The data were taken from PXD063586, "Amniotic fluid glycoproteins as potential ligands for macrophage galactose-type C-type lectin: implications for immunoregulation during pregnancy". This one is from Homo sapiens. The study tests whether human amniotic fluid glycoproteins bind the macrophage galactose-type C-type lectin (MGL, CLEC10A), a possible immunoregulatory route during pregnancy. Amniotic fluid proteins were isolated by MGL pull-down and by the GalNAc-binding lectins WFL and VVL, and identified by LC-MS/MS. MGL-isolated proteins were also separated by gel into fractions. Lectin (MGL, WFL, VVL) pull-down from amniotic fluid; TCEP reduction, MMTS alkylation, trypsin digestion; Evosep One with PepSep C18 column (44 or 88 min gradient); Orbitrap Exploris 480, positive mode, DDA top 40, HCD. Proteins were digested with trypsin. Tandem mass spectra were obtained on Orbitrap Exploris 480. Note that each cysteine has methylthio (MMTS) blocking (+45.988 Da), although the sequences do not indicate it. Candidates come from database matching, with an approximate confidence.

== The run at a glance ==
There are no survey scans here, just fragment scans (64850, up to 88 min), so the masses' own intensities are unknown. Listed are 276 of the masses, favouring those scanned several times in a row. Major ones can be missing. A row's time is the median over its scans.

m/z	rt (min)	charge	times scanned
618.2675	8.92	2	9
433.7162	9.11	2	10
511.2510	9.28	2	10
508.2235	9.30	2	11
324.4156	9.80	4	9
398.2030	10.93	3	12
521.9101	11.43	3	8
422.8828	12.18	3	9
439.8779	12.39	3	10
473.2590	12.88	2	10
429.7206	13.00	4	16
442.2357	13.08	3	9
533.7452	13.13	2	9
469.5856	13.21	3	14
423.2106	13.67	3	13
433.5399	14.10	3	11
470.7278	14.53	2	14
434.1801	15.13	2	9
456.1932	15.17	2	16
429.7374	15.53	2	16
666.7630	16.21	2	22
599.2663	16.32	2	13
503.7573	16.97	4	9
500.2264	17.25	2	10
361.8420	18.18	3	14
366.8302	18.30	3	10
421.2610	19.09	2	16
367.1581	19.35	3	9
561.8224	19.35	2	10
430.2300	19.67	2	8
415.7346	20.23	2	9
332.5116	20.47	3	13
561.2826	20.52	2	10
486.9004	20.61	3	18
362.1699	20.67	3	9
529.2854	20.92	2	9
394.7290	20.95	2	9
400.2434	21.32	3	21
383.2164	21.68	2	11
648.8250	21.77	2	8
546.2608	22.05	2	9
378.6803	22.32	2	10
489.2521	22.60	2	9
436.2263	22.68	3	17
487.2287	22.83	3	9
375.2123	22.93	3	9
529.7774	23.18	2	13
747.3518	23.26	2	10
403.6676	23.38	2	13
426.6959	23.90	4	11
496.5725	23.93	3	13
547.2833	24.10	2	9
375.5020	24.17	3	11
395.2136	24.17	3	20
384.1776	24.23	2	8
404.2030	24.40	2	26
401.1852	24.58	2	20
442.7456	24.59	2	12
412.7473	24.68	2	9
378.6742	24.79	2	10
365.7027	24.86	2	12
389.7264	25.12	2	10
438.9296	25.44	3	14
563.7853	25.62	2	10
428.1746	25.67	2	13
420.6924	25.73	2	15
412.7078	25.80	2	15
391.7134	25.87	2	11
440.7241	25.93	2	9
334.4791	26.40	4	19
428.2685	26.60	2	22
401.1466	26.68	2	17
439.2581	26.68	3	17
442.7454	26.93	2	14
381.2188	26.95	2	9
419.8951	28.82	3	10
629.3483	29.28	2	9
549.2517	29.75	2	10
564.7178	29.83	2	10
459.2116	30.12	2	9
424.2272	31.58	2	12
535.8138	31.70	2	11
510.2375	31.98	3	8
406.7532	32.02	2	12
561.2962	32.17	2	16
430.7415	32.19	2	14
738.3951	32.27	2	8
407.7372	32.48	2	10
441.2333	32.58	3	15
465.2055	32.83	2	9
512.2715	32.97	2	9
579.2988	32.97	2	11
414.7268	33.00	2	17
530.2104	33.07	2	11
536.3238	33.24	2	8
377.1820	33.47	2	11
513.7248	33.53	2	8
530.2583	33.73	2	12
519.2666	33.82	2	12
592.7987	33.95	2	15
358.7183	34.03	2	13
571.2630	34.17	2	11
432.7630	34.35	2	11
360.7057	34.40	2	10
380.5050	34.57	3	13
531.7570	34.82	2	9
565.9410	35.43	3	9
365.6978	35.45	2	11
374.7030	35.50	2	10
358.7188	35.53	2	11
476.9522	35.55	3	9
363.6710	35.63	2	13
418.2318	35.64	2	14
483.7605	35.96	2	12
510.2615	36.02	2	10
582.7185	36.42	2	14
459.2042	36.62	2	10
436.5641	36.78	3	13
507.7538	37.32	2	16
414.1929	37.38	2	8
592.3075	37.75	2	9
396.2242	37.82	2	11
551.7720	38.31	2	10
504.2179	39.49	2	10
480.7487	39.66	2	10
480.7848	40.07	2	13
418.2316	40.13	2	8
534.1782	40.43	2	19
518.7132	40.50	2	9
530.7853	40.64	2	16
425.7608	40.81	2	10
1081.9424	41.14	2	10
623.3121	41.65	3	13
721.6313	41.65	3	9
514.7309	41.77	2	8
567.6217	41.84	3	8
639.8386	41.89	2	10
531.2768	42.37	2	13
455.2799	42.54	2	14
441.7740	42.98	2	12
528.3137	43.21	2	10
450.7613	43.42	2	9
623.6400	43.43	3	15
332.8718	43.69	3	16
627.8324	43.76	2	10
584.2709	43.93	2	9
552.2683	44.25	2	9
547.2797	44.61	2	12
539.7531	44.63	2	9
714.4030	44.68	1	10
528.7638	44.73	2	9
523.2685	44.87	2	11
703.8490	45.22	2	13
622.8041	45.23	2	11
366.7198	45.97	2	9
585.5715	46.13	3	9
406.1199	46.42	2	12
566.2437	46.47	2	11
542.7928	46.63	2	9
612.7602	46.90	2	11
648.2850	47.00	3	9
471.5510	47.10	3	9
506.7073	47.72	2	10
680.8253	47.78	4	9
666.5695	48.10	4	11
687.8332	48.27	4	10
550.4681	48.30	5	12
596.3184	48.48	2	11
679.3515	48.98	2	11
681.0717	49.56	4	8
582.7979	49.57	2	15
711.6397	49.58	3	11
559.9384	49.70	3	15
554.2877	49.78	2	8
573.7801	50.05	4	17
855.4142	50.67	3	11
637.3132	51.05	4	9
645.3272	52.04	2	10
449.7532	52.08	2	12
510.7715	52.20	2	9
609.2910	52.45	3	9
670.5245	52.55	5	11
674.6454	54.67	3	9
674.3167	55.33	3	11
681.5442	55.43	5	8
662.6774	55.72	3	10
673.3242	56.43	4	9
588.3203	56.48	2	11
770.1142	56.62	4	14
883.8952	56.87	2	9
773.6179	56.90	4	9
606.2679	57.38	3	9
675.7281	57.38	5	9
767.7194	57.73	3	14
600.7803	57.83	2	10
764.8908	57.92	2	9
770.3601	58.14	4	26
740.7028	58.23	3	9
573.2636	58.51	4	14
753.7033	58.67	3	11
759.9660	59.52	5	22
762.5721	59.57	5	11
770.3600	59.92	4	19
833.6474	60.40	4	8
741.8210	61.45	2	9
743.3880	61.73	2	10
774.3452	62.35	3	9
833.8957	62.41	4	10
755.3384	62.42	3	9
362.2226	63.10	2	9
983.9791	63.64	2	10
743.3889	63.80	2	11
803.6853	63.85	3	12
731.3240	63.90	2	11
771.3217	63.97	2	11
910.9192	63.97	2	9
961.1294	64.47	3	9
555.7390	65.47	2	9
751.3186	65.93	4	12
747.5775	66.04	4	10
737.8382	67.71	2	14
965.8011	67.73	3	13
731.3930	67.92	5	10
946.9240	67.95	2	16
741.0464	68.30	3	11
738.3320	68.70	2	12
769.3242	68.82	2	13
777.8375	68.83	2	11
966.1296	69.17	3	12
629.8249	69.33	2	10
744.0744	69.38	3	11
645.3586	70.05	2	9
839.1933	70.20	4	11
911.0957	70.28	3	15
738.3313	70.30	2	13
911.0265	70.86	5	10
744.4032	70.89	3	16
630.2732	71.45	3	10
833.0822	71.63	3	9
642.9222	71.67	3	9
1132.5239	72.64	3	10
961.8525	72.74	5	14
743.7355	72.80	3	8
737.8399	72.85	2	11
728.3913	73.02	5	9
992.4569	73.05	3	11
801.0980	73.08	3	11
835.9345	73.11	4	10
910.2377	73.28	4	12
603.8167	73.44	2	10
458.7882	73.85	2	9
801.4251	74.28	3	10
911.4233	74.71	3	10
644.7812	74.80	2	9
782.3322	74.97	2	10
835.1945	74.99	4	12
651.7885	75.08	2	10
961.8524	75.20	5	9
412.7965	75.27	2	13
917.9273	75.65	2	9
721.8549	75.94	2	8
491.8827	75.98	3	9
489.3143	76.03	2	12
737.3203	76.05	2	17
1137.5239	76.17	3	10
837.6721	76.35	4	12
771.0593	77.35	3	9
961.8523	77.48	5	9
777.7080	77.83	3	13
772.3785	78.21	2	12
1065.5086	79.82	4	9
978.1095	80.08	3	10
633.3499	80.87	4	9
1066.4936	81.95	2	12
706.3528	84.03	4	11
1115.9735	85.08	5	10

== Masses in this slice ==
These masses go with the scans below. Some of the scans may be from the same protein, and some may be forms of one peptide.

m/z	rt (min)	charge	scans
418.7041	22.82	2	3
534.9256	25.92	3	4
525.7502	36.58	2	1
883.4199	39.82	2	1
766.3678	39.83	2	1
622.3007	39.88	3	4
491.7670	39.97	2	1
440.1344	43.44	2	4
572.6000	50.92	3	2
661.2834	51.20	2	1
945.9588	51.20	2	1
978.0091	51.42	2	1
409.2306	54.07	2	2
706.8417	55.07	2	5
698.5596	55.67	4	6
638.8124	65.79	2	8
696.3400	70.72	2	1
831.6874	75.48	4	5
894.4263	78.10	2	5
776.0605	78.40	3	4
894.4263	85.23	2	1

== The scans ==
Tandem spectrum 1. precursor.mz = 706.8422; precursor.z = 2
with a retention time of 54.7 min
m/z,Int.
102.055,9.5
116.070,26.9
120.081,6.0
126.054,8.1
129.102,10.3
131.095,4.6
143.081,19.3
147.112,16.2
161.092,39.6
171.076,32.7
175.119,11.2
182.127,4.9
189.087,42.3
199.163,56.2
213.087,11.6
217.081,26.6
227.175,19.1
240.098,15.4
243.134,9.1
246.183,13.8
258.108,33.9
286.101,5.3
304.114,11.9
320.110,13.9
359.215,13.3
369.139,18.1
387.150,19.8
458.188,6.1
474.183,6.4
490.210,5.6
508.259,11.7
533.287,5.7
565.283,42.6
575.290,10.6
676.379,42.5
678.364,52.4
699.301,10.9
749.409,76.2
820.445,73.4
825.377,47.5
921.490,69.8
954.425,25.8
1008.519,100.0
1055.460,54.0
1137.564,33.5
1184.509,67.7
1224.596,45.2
Marked peaks: y10 at 1008.519, y7 at 749.409, y8 at 820.445, y9 at 921.490, y6 at 678.364, y12 at 1224.596, y5 at 565.283, b2 at 189.087, a2 at 161.092, b3-H2O at 258.108, y11 at 1137.564, b2-H2O at 171.076, int SE at 217.081, b4-H2O at 387.150, int AA at 143.081, y1 at 147.112, int LGC at 320.110, y2 at 246.183, int SES at 304.114, y4 at 508.259, y1-H2O at 129.102, imm. E at 102.055, b5-H2O at 474.183, int SES-H2O at 286.101
Suggested sequence: STSESTAALGCLVK (prob. 99%)
From: Immunoglobulin heavy constant gamma 2 (IGHG2, P01859) (or a close relative)

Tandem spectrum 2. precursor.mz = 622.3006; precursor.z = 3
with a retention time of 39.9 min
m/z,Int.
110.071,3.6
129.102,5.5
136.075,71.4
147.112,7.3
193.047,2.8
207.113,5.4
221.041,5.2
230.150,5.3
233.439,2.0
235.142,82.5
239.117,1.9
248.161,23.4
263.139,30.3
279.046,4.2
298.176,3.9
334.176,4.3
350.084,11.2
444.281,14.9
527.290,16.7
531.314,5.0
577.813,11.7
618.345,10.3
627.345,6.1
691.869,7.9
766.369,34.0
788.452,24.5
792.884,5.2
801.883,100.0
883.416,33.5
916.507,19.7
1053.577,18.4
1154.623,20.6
Marked peaks: y15²⁺ at 801.883, a2 at 235.142, imm. Y at 136.075, y14²⁺ at 766.369, y16²⁺ at 883.416, b2 at 263.139, y8 at 788.452, y2 at 248.161, y11 at 1154.623, y9 at 916.507, y10 at 1053.577, y10²⁺ at 527.290, y4 at 444.281, y11²⁺ at 577.813, int ACE at 350.084, y6 at 618.345, y13²⁺ at 691.869, y1 at 147.112, y12²⁺ at 627.345, y1-H2O at 129.102, y2-H2O at 230.150, y15-H2O²⁺ at 792.884, int AC at 221.041, y5 at 531.314, b3 at 334.176, int CE at 279.046, int PVT at 298.176, imm. H at 110.071, int AC-CO at 193.047
Suggested sequence: VYACEVTHQGLSSPVTK (prob. 99%)
From: Immunoglobulin kappa light chain (P0DOX7) (or a close relative)

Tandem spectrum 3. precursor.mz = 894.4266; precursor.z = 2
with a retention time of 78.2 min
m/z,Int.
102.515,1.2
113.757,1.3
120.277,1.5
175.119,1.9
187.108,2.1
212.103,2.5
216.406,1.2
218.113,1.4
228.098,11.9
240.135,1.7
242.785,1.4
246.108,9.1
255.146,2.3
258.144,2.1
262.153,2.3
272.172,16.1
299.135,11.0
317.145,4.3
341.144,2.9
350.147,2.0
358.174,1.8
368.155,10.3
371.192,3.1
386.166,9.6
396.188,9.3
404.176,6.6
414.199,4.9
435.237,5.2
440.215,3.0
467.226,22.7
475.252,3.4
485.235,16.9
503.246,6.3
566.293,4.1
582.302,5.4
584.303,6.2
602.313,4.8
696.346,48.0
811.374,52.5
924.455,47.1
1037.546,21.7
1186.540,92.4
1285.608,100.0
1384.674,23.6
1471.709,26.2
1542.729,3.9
Marked peaks: y10 at 1285.608, y9 at 1186.540, y6 at 811.374, y5 at 696.346, y7 at 924.455, y12 at 1471.709, y11 at 1384.674, y8 at 1037.546, b6-H2O at 485.235, y2 at 272.172, b3-H2O at 228.098, b4-H2O at 299.135, b5-H2O at 386.166, b3 at 246.108, b5 at 404.176, b6 at 503.246, b7-H2O at 584.303, y4 at 582.302, y3 at 435.237, b7 at 602.313, b4 at 317.145, y13 at 1542.729, a6 at 475.252, y2-NH3 at 255.146, int ASV at 258.144, int SV at 187.108, y1 at 175.119, int ASV-H2O at 240.135, a3 at 218.113
Suggested sequence: SGTASVVCLLN(+0.98)NFYPR (prob. 95%)
From: Immunoglobulin kappa light chain (P0DOX7) (or a close relative)

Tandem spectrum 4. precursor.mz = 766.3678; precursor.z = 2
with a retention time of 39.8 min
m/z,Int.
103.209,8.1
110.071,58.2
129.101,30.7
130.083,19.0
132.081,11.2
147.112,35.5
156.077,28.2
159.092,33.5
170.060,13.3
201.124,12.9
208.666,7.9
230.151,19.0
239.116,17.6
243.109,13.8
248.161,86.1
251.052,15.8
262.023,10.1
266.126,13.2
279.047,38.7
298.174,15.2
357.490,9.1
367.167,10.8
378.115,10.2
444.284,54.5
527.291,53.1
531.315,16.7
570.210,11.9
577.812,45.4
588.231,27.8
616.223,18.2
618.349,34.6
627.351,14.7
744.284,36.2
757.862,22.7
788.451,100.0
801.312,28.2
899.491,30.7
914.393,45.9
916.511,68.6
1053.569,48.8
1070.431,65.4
Compared with scan 2, this peptide measures about 333.16 Da lighter. Shared peaks include that scan's y5, y6, y8, y9, y10, y10²⁺, y11²⁺ and y12²⁺.
Marked peaks: y8 at 788.451, y2 at 248.161, y9 at 916.511, b10-H2O at 1070.431, imm. H at 110.071, y4 at 444.284, y10²⁺ at 527.291, y10 at 1053.569, b8 at 914.393, y11²⁺ at 577.812, b2 at 279.047, b6 at 744.284, y1 at 147.112, y6 at 618.349, y1-H2O at 129.101, y9-NH3 at 899.491, b7 at 801.312, a5 at 588.231, prec-NH3²⁺ at 757.862, y2-H2O at 230.151, b5 at 616.223, int TH at 239.116, y5 at 531.315, a2 at 251.052, int PVT at 298.174, y12²⁺ at 627.351, int HQ at 266.126, int VT at 201.124, b3 at 378.115
Suggested sequence: CEVTHQGLSSPVTK (prob. 99%)
From: Immunoglobulin kappa light chain (P0DOX7) (or a close relative)

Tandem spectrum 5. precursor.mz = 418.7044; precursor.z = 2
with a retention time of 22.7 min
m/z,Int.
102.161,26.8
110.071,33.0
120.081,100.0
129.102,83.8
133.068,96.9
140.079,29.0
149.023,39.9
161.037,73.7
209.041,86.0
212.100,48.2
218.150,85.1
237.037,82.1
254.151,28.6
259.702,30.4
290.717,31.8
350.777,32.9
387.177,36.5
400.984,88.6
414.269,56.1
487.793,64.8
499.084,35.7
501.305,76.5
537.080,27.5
Marked peaks: a2 at 209.041, y2 at 218.150, b2 at 237.037, y5 at 501.305, y4 at 414.269
Suggested sequence: SCVSPVKA (prob. 98%)
From: Antileukoproteinase (SLPI, P03973)

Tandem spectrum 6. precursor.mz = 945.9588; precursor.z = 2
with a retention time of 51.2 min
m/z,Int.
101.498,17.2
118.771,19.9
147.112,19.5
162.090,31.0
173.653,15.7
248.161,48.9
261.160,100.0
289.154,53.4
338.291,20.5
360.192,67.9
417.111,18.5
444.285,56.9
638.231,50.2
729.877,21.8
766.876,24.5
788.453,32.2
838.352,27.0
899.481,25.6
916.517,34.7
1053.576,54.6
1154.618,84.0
Against scan 2, the neutral mass is about 26.02 Da heavier. The peaks in common include scan 2's y1, y2, y4, y8, y9, y10 and y11. Moved by the same mass: scan 2's b2 to 289.154, b3 to 360.192.
Marked peaks: a2 at 261.160, y11 at 1154.618, b3 at 360.192, y4 at 444.285, y10 at 1053.576, b2 at 289.154, b5 at 638.231, y2 at 248.161, y9 at 916.517, y8 at 788.453, b7 at 838.352, y9-NH3 at 899.481, y1 at 147.112
Suggested sequence: (+26.02)-VYACEVTHQGLSSPVTK (prob. 90%)
From: Immunoglobulin kappa light chain (P0DOX7) (or a close relative)

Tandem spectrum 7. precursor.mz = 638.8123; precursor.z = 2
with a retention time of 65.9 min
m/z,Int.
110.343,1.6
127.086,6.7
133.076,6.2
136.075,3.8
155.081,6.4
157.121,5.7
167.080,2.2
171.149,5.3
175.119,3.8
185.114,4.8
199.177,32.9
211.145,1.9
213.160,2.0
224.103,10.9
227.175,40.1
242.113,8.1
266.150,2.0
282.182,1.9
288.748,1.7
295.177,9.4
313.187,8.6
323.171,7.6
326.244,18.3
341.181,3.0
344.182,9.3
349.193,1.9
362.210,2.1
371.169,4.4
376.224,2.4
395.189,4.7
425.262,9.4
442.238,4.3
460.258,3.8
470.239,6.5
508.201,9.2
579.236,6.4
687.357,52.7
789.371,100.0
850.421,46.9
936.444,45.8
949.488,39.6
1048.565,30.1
Marked peaks: y7 at 789.371, y8 at 936.444, b3-H2O at 224.103, y4 at 508.201, a4 at 313.187, b3 at 242.113, b4-H2O at 323.171, a2 at 127.086, b5-H2O at 470.239, y5 at 579.236, b2 at 155.081, y7²⁺ at 395.189, y1 at 175.119, b4 at 341.181, int PLA at 282.182
Suggested sequence: GPSVFPLAPCSR (prob. 99%)
From: Immunoglobulin heavy constant gamma 2 (IGHG2, P01859) (or a close relative)

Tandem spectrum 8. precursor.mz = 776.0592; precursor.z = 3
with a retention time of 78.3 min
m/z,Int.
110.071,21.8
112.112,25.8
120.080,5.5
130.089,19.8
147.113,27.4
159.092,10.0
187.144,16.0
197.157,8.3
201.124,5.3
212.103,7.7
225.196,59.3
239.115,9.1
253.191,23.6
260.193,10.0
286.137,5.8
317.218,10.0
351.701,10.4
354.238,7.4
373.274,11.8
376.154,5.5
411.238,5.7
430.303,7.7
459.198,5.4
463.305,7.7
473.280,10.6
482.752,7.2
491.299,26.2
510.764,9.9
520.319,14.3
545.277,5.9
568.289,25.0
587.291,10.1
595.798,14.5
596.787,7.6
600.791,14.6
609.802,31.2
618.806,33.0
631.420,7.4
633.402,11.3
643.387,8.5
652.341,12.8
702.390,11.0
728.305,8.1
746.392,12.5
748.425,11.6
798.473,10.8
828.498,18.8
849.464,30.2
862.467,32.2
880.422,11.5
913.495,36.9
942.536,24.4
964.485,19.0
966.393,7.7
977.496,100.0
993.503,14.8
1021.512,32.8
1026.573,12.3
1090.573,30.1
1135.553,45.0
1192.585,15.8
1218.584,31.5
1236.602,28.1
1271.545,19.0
Marked peaks: y1 at 147.113, y9 at 942.536, imm. H at 110.071, y1-NH3 at 130.089, b11 at 1271.545, y17²⁺ at 964.485, y8 at 828.498, b9 at 993.503, b8 at 880.422, y2 at 260.193, y3 at 317.218, y4 at 430.303, b3 at 286.137
Suggested sequence: N(+0.98)GLLTEHNICEINGQNVIGLK (prob. 95%)
From: Syntenin-1 (SDCBP, O00560)

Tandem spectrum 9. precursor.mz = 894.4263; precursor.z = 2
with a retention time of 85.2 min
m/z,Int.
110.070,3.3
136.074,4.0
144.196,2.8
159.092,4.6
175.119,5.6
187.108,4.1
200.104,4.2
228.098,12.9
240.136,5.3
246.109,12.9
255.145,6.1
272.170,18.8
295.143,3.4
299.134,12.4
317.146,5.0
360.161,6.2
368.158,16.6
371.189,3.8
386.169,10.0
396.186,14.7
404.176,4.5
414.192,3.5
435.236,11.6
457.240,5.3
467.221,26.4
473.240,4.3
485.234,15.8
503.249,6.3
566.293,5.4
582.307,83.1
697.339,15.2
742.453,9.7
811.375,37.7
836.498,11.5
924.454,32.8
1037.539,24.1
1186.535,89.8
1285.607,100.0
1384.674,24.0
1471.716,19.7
The same precursor as scan 3, but 7 min later. A modification may sit on another residue here, which would move the fragments between the two sites. Shared peaks include scan 3's y4, y6, y7, y8, y9, y10, y11 and y12.
Marked peaks: y10 at 1285.607, y9 at 1186.535, y4 at 582.307, y6 at 811.375, y7 at 924.454, y8 at 1037.539, y11 at 1384.674, y12 at 1471.716, y2 at 272.170, b6-H2O at 485.234, y5 at 697.339, b3-H2O at 228.098, b3 at 246.109, b4-H2O at 299.134, y3 at 435.236, b5-H2O at 386.169, b6 at 503.249, y2-NH3 at 255.145, y1 at 175.119, b4 at 317.146, b5 at 404.176, int SV at 187.108, imm. Y at 136.074
Suggested sequence: SGTASVVCLLNN(+0.98)FYPR (prob. 98%)
From: Immunoglobulin kappa light chain (P0DOX7) (or a close relative)

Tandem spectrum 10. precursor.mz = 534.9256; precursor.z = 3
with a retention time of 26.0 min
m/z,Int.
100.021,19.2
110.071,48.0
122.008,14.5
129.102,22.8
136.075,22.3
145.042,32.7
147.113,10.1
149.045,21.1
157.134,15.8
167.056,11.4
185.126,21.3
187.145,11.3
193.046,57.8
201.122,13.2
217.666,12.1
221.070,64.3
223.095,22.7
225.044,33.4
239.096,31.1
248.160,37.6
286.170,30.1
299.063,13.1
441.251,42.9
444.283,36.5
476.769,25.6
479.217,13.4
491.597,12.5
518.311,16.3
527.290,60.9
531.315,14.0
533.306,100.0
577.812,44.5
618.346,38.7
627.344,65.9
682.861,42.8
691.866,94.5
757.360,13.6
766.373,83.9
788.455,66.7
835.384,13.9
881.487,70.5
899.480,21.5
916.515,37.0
Relative to scan 4, this peptide measures about 71.03 Da heavier. Shared peaks include that scan's y4, y5, y6, y8, y9, y10²⁺, y11²⁺ and y12²⁺.
Marked peaks: y13²⁺ at 691.866, y14²⁺ at 766.373, y8 at 788.455, y12²⁺ at 627.344, y10²⁺ at 527.290, a2 at 193.046, imm. H at 110.071, y11²⁺ at 577.812, y13-H2O²⁺ at 682.861, y6 at 618.346, y2 at 248.160, y9 at 916.515, y4 at 444.283, y1-H2O at 129.102, y9-NH3 at 899.480, y5 at 531.315, y14-H2O²⁺ at 757.360, int VT at 201.122, y1 at 147.113
Suggested sequence: ACEVTHQGLSSPVTK (prob. 99%)
From: Immunoglobulin kappa light chain (P0DOX7) (or a close relative)

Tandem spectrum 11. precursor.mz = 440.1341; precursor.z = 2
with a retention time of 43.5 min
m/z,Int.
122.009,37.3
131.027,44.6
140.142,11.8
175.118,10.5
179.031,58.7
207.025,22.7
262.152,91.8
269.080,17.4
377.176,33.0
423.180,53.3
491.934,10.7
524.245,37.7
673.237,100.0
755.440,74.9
Marked peaks: y5 at 673.237, y2 at 262.152, a2 at 179.031, y4 at 524.245, y3 at 377.176, b2 at 207.025, y1 at 175.118
Suggested sequence: GCCFDSR (prob. 99%)
From: Trefoil factor 3 (TFF3, Q07654)

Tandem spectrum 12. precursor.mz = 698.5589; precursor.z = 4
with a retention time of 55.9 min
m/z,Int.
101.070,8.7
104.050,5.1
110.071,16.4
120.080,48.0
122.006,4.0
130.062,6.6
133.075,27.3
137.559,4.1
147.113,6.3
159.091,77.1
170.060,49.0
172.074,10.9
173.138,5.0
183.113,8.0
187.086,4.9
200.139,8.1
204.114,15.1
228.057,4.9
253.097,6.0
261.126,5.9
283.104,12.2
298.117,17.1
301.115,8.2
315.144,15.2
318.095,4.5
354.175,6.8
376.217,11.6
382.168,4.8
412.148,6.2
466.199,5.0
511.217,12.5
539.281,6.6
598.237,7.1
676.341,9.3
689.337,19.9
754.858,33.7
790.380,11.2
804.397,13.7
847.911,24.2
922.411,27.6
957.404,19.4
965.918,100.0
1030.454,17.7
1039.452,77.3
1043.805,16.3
Marked peaks: y16²⁺ at 965.918, y17²⁺ at 1039.452, imm. W at 159.091, imm. F at 120.080, y12²⁺ at 754.858, y15²⁺ at 922.411, y14²⁺ at 847.911, y11²⁺ at 689.337, y16-NH3²⁺ at 957.404, y17-H2O²⁺ at 1030.454, b2-NH3 at 298.117, imm. H at 110.071, b2 at 315.144, y13²⁺ at 804.397, int EGN-H2O at 283.104, y3 at 376.217, y6 at 790.380, y5 at 676.341, imm. Q at 101.070, int EGN at 301.115, b5-NH3 at 598.237, y4 at 539.281, y1 at 147.113
Suggested sequence: WQEGNVFSCSVMHEALHNHYTQK (prob. 99%)
From: Immunoglobulin heavy constant gamma 4 (IGHG4, P01861)

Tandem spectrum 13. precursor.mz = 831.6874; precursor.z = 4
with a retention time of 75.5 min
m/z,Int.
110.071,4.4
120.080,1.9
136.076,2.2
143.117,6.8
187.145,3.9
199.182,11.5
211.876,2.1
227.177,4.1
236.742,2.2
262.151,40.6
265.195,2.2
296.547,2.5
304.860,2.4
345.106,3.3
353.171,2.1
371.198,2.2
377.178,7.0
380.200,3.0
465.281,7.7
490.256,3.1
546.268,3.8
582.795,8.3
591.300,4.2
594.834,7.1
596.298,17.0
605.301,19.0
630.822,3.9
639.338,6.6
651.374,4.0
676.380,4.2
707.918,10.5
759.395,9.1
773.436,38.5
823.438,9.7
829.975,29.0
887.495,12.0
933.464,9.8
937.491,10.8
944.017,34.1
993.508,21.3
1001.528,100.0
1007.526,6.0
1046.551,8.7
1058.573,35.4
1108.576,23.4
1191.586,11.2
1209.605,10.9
Marked peaks: none
Suggested sequence: unassigned

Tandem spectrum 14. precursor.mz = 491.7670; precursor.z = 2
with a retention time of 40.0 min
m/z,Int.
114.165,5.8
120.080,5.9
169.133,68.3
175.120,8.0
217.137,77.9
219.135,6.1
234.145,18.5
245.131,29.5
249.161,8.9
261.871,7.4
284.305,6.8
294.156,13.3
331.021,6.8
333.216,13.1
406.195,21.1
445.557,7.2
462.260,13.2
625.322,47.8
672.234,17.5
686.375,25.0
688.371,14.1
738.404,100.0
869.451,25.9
Marked peaks: y6 at 738.404, a2 at 217.137, y5 at 625.322, b2 at 245.131, y7 at 869.451, y2 at 234.145, y4 at 462.260, y3 at 333.216
Suggested sequence: LMIYEVSK (prob. 99%)
From: Immunoglobulin lambda variable 2-8 (IGLV2-8, P01709)

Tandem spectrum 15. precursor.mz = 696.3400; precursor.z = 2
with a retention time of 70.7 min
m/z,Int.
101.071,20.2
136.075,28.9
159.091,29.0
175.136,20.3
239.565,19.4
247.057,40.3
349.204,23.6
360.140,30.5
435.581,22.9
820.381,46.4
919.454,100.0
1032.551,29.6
Marked peaks: y8 at 919.454, y7 at 820.381, b2 at 247.057, b3 at 360.140, imm. W at 159.091
Suggested sequence: CPLLVDSEGWVK (prob. 90%)
From: Polymeric immunoglobulin receptor (PIGR, P01833)

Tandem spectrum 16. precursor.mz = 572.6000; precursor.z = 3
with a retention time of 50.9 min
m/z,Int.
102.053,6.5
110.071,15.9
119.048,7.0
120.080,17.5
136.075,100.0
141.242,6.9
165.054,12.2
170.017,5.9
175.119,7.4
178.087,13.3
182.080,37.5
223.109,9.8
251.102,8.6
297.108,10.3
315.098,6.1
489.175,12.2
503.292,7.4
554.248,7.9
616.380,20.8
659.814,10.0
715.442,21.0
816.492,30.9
Marked peaks: imm. Y at 136.075, y7 at 816.492, y6 at 715.442, y5 at 616.380, imm. F at 120.080, imm. H at 110.071, y11²⁺ at 659.814, a2 at 223.109, b2 at 251.102, y4 at 503.292, y1 at 175.119
Suggested sequence: YSFCTDHTVLVQTR (prob. 99%)
From: Fibronectin (FN1, P02751)

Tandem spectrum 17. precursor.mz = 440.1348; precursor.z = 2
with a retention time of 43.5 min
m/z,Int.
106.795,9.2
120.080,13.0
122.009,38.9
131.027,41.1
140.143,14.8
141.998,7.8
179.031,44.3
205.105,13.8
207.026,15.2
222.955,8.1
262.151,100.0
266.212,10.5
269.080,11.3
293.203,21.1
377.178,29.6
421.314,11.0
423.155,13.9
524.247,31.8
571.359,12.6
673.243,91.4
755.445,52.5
Same precursor as scan 11 and at about the same time. Recurring here: scan 11's b2, y2, y3, y4 and y5.
Marked peaks: y2 at 262.151, y5 at 673.243, a2 at 179.031, y4 at 524.247, y3 at 377.178, b2 at 207.026, imm. F at 120.080
Suggested sequence: GCCFDSR (prob. 98%)
From: Trefoil factor 3 (TFF3, Q07654)

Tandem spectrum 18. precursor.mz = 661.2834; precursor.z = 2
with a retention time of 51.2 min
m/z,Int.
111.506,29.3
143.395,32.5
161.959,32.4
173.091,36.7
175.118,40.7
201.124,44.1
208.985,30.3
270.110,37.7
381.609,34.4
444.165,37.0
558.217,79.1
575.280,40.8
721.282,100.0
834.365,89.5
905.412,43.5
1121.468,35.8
Marked peaks: y5 at 721.282, y6 at 834.365, y4 at 558.217, y7 at 905.412, y1 at 175.118, a2 at 173.091, y9 at 1121.468
Suggested sequence: AEDTAIYYCAR (prob. 99%)

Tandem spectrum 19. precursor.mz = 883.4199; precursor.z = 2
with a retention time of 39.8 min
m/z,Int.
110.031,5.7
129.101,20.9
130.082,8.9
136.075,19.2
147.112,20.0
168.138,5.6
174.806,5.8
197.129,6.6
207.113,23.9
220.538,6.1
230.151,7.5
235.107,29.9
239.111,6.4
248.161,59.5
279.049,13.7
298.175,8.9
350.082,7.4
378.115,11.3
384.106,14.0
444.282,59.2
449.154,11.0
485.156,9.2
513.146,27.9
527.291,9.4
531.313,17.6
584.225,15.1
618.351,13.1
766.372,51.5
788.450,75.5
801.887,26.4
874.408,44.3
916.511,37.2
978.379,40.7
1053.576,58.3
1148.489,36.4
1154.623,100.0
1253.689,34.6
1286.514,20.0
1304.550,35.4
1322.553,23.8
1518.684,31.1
Against scan 2, this peptide measures about 99.05 Da lighter. Recurring here: that scan's y6, y8, y9, y10, y10²⁺, y11, y14²⁺ and y15²⁺.
Marked peaks: y11 at 1154.623, y8 at 788.450, y2 at 248.161, y4 at 444.282, y10 at 1053.576, y14²⁺ at 766.372, prec-H2O²⁺ at 874.408, b8 at 978.379, y9 at 916.511, b10 at 1148.489, b12-H2O at 1304.550, y12 at 1253.689, b14 at 1518.684, b2 at 235.107, b4 at 513.146, y15²⁺ at 801.887, a2 at 207.113, b12 at 1322.553, y1-H2O at 129.101, y1 at 147.112, imm. Y at 136.075, y5 at 531.313, b3 at 384.106, int CE at 279.049, y6 at 618.351, int CEV at 378.115, int ACEV at 449.154, y10²⁺ at 527.291, a4 at 485.156, int PVT at 298.175, y2-H2O at 230.151, int ACE at 350.082, int PV at 197.129
Suggested sequence: YACEVTHQGLSSPVTK (prob. 99%)
From: Immunoglobulin kappa light chain (P0DOX7) (or a close relative)

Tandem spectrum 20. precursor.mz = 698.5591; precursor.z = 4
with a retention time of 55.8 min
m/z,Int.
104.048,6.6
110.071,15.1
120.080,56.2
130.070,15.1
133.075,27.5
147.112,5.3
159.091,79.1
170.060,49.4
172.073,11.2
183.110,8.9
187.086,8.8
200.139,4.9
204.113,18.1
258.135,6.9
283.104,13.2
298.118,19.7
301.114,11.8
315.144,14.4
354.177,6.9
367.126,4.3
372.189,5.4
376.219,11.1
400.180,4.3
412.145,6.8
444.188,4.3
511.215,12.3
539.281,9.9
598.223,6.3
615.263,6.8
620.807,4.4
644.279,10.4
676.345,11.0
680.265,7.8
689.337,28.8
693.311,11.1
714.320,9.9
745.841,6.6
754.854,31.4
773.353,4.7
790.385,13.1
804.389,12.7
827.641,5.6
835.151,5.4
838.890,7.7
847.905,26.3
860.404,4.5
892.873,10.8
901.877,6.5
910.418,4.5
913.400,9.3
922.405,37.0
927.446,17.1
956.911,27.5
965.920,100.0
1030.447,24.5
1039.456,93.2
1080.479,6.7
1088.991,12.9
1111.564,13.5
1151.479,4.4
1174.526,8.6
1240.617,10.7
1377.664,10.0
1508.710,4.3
Same precursor as scan 12 and at about the same time. Shared peaks include that scan's y6, y11²⁺, y12²⁺, y13²⁺, y14²⁺, y15²⁺, y16²⁺ and y17²⁺.
Marked peaks: y16²⁺ at 965.920, y17²⁺ at 1039.456, imm. W at 159.091, imm. F at 120.080, y15²⁺ at 922.405, y12²⁺ at 754.854, y11²⁺ at 689.337, y16-H2O²⁺ at 956.911, y14²⁺ at 847.905, y17-H2O²⁺ at 1030.447, b2-NH3 at 298.118, y7 at 927.446, imm. H at 110.071, b2 at 315.144, y9 at 1111.564, int EGN-H2O at 283.104, y6 at 790.385, y18²⁺ at 1088.991, y13²⁺ at 804.389, int EGN at 301.114, int GN at 172.073, y3 at 376.219, y17³⁺ at 693.311, y5 at 676.345, y10 at 1240.617, y16³⁺ at 644.279, y11 at 1377.664, y4 at 539.281, b6 at 714.320, y15-H2O²⁺ at 913.400, y20²⁺ at 1174.526, y14-H2O²⁺ at 838.890, y18-NH3²⁺ at 1080.479, y12-H2O²⁺ at 745.841, b5-NH3 at 598.223, y1 at 147.112, y6-NH3 at 773.353, y7-NH3 at 910.418, y10²⁺ at 620.807, int EGNV at 400.180, y12 at 1508.710, b3 at 444.188
Suggested sequence: WQEGNVFSCSVMHEALHNHYTQK (prob. 99%)
From: Immunoglobulin heavy constant gamma 4 (IGHG4, P01861)

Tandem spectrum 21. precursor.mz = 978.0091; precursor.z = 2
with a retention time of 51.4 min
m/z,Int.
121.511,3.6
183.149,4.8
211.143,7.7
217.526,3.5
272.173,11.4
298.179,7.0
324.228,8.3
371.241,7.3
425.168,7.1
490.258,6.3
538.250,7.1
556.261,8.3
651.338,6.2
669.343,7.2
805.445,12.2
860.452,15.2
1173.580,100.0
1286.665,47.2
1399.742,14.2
Marked peaks: y11 at 1173.580, y12 at 1286.665, y8 at 860.452, y13 at 1399.742, y15²⁺ at 805.445, y2 at 272.173, b5 at 556.261, int PLL at 324.228, int PL at 211.143, y3 at 371.241, b6 at 669.343, b5-H2O at 538.250, b4-H2O at 425.168, b6-H2O at 651.338, int PL-CO at 183.149
Suggested sequence: EESPLLIGQQSTVSDVPR (prob. 90%)
From: Fibronectin (FN1, P02751)

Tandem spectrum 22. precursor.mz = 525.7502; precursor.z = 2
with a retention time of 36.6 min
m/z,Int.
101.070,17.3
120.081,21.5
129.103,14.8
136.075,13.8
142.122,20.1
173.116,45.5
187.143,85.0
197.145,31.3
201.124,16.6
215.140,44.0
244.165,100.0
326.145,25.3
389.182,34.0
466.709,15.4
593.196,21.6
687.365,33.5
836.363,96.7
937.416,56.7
Marked peaks: y2 at 244.165, y8 at 836.363, a2 at 187.143, y9 at 937.416, b2 at 215.140, y7 at 687.365, y1-H2O at 129.103
Suggested sequence: ITCSGDALPK (prob. 90%)
From: Immunoglobulin lambda variable 3-25 (IGLV3-25, P01717) (or a close relative)

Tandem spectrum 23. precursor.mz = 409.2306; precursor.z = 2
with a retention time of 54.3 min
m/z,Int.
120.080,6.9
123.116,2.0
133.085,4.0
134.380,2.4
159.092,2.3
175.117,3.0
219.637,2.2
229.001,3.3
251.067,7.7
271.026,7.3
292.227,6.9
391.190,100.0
Marked peaks: none
Suggested sequence: not identified

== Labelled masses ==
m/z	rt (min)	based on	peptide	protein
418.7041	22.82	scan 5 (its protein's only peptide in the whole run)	SCVSPVKA	SLPI (rests on one peptide)
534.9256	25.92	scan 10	ACEVTHQGLSSPVTK	Immunoglobulin kappa light chain (P0DOX7) (or a close relative)
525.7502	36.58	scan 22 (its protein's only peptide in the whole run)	ITCSGDALPK	IGLV3-25 (or a close relative) (rests on one peptide)
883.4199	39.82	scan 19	YACEVTHQGLSSPVTK	Immunoglobulin kappa light chain (P0DOX7) (or a close relative)
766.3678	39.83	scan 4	CEVTHQGLSSPVTK	Immunoglobulin kappa light chain (P0DOX7) (or a close relative)
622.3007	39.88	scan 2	VYACEVTHQGLSSPVTK	Immunoglobulin kappa light chain (P0DOX7) (or a close relative)
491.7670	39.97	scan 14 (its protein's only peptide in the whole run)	LMIYEVSK	IGLV2-8 (rests on one peptide)
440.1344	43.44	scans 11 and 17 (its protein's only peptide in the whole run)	GCCFDSR	TFF3 (rests on one peptide)
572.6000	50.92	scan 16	YSFCTDHTVLVQTR	FN1
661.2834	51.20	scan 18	AEDTAIYYCAR	-
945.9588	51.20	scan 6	(+26.02)-VYACEVTHQGLSSPVTK	Immunoglobulin kappa light chain (P0DOX7) (or a close relative)
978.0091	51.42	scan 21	EESPLLIGQQSTVSDVPR	FN1
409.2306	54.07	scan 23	unassigned	-
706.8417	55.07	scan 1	STSESTAALGCLVK	IGHG2 (or a close relative)
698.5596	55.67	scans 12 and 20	WQEGNVFSCSVMHEALHNHYTQK	IGHG4
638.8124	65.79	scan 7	GPSVFPLAPCSR	IGHG2 (or a close relative)
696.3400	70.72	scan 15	CPLLVDSEGWVK	PIGR
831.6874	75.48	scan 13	unassigned	-
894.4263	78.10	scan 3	SGTASVVCLLN(+0.98)NFYPR	Immunoglobulin kappa light chain (P0DOX7) (or a close relative)
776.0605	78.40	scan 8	N(+0.98)GLLTEHNICEINGQNVIGLK	SDCBP
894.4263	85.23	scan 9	SGTASVVCLLNN(+0.98)FYPR	Immunoglobulin kappa light chain (P0DOX7) (or a close relative)

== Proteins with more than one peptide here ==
- Scans 1 and 7: 2 peptides of Immunoglobulin heavy constant gamma 2 (IGHG2, P01859). These scans cover residues 5-30 of its 395 residues. Each could also come from a close relative.
- Scans 2, 3, 4, 6, 9, 10 and 19: 5 peptides of Immunoglobulin kappa light chain (P0DOX7). These scans cover residues 127-142 and 191-207 of its 214 residues. Each could also come from a close relative.
- Scans 16 and 21: 2 peptides of Fibronectin (FN1, P02751). These scans cover residues 398-411 and 1526-1543 of its 2477 residues.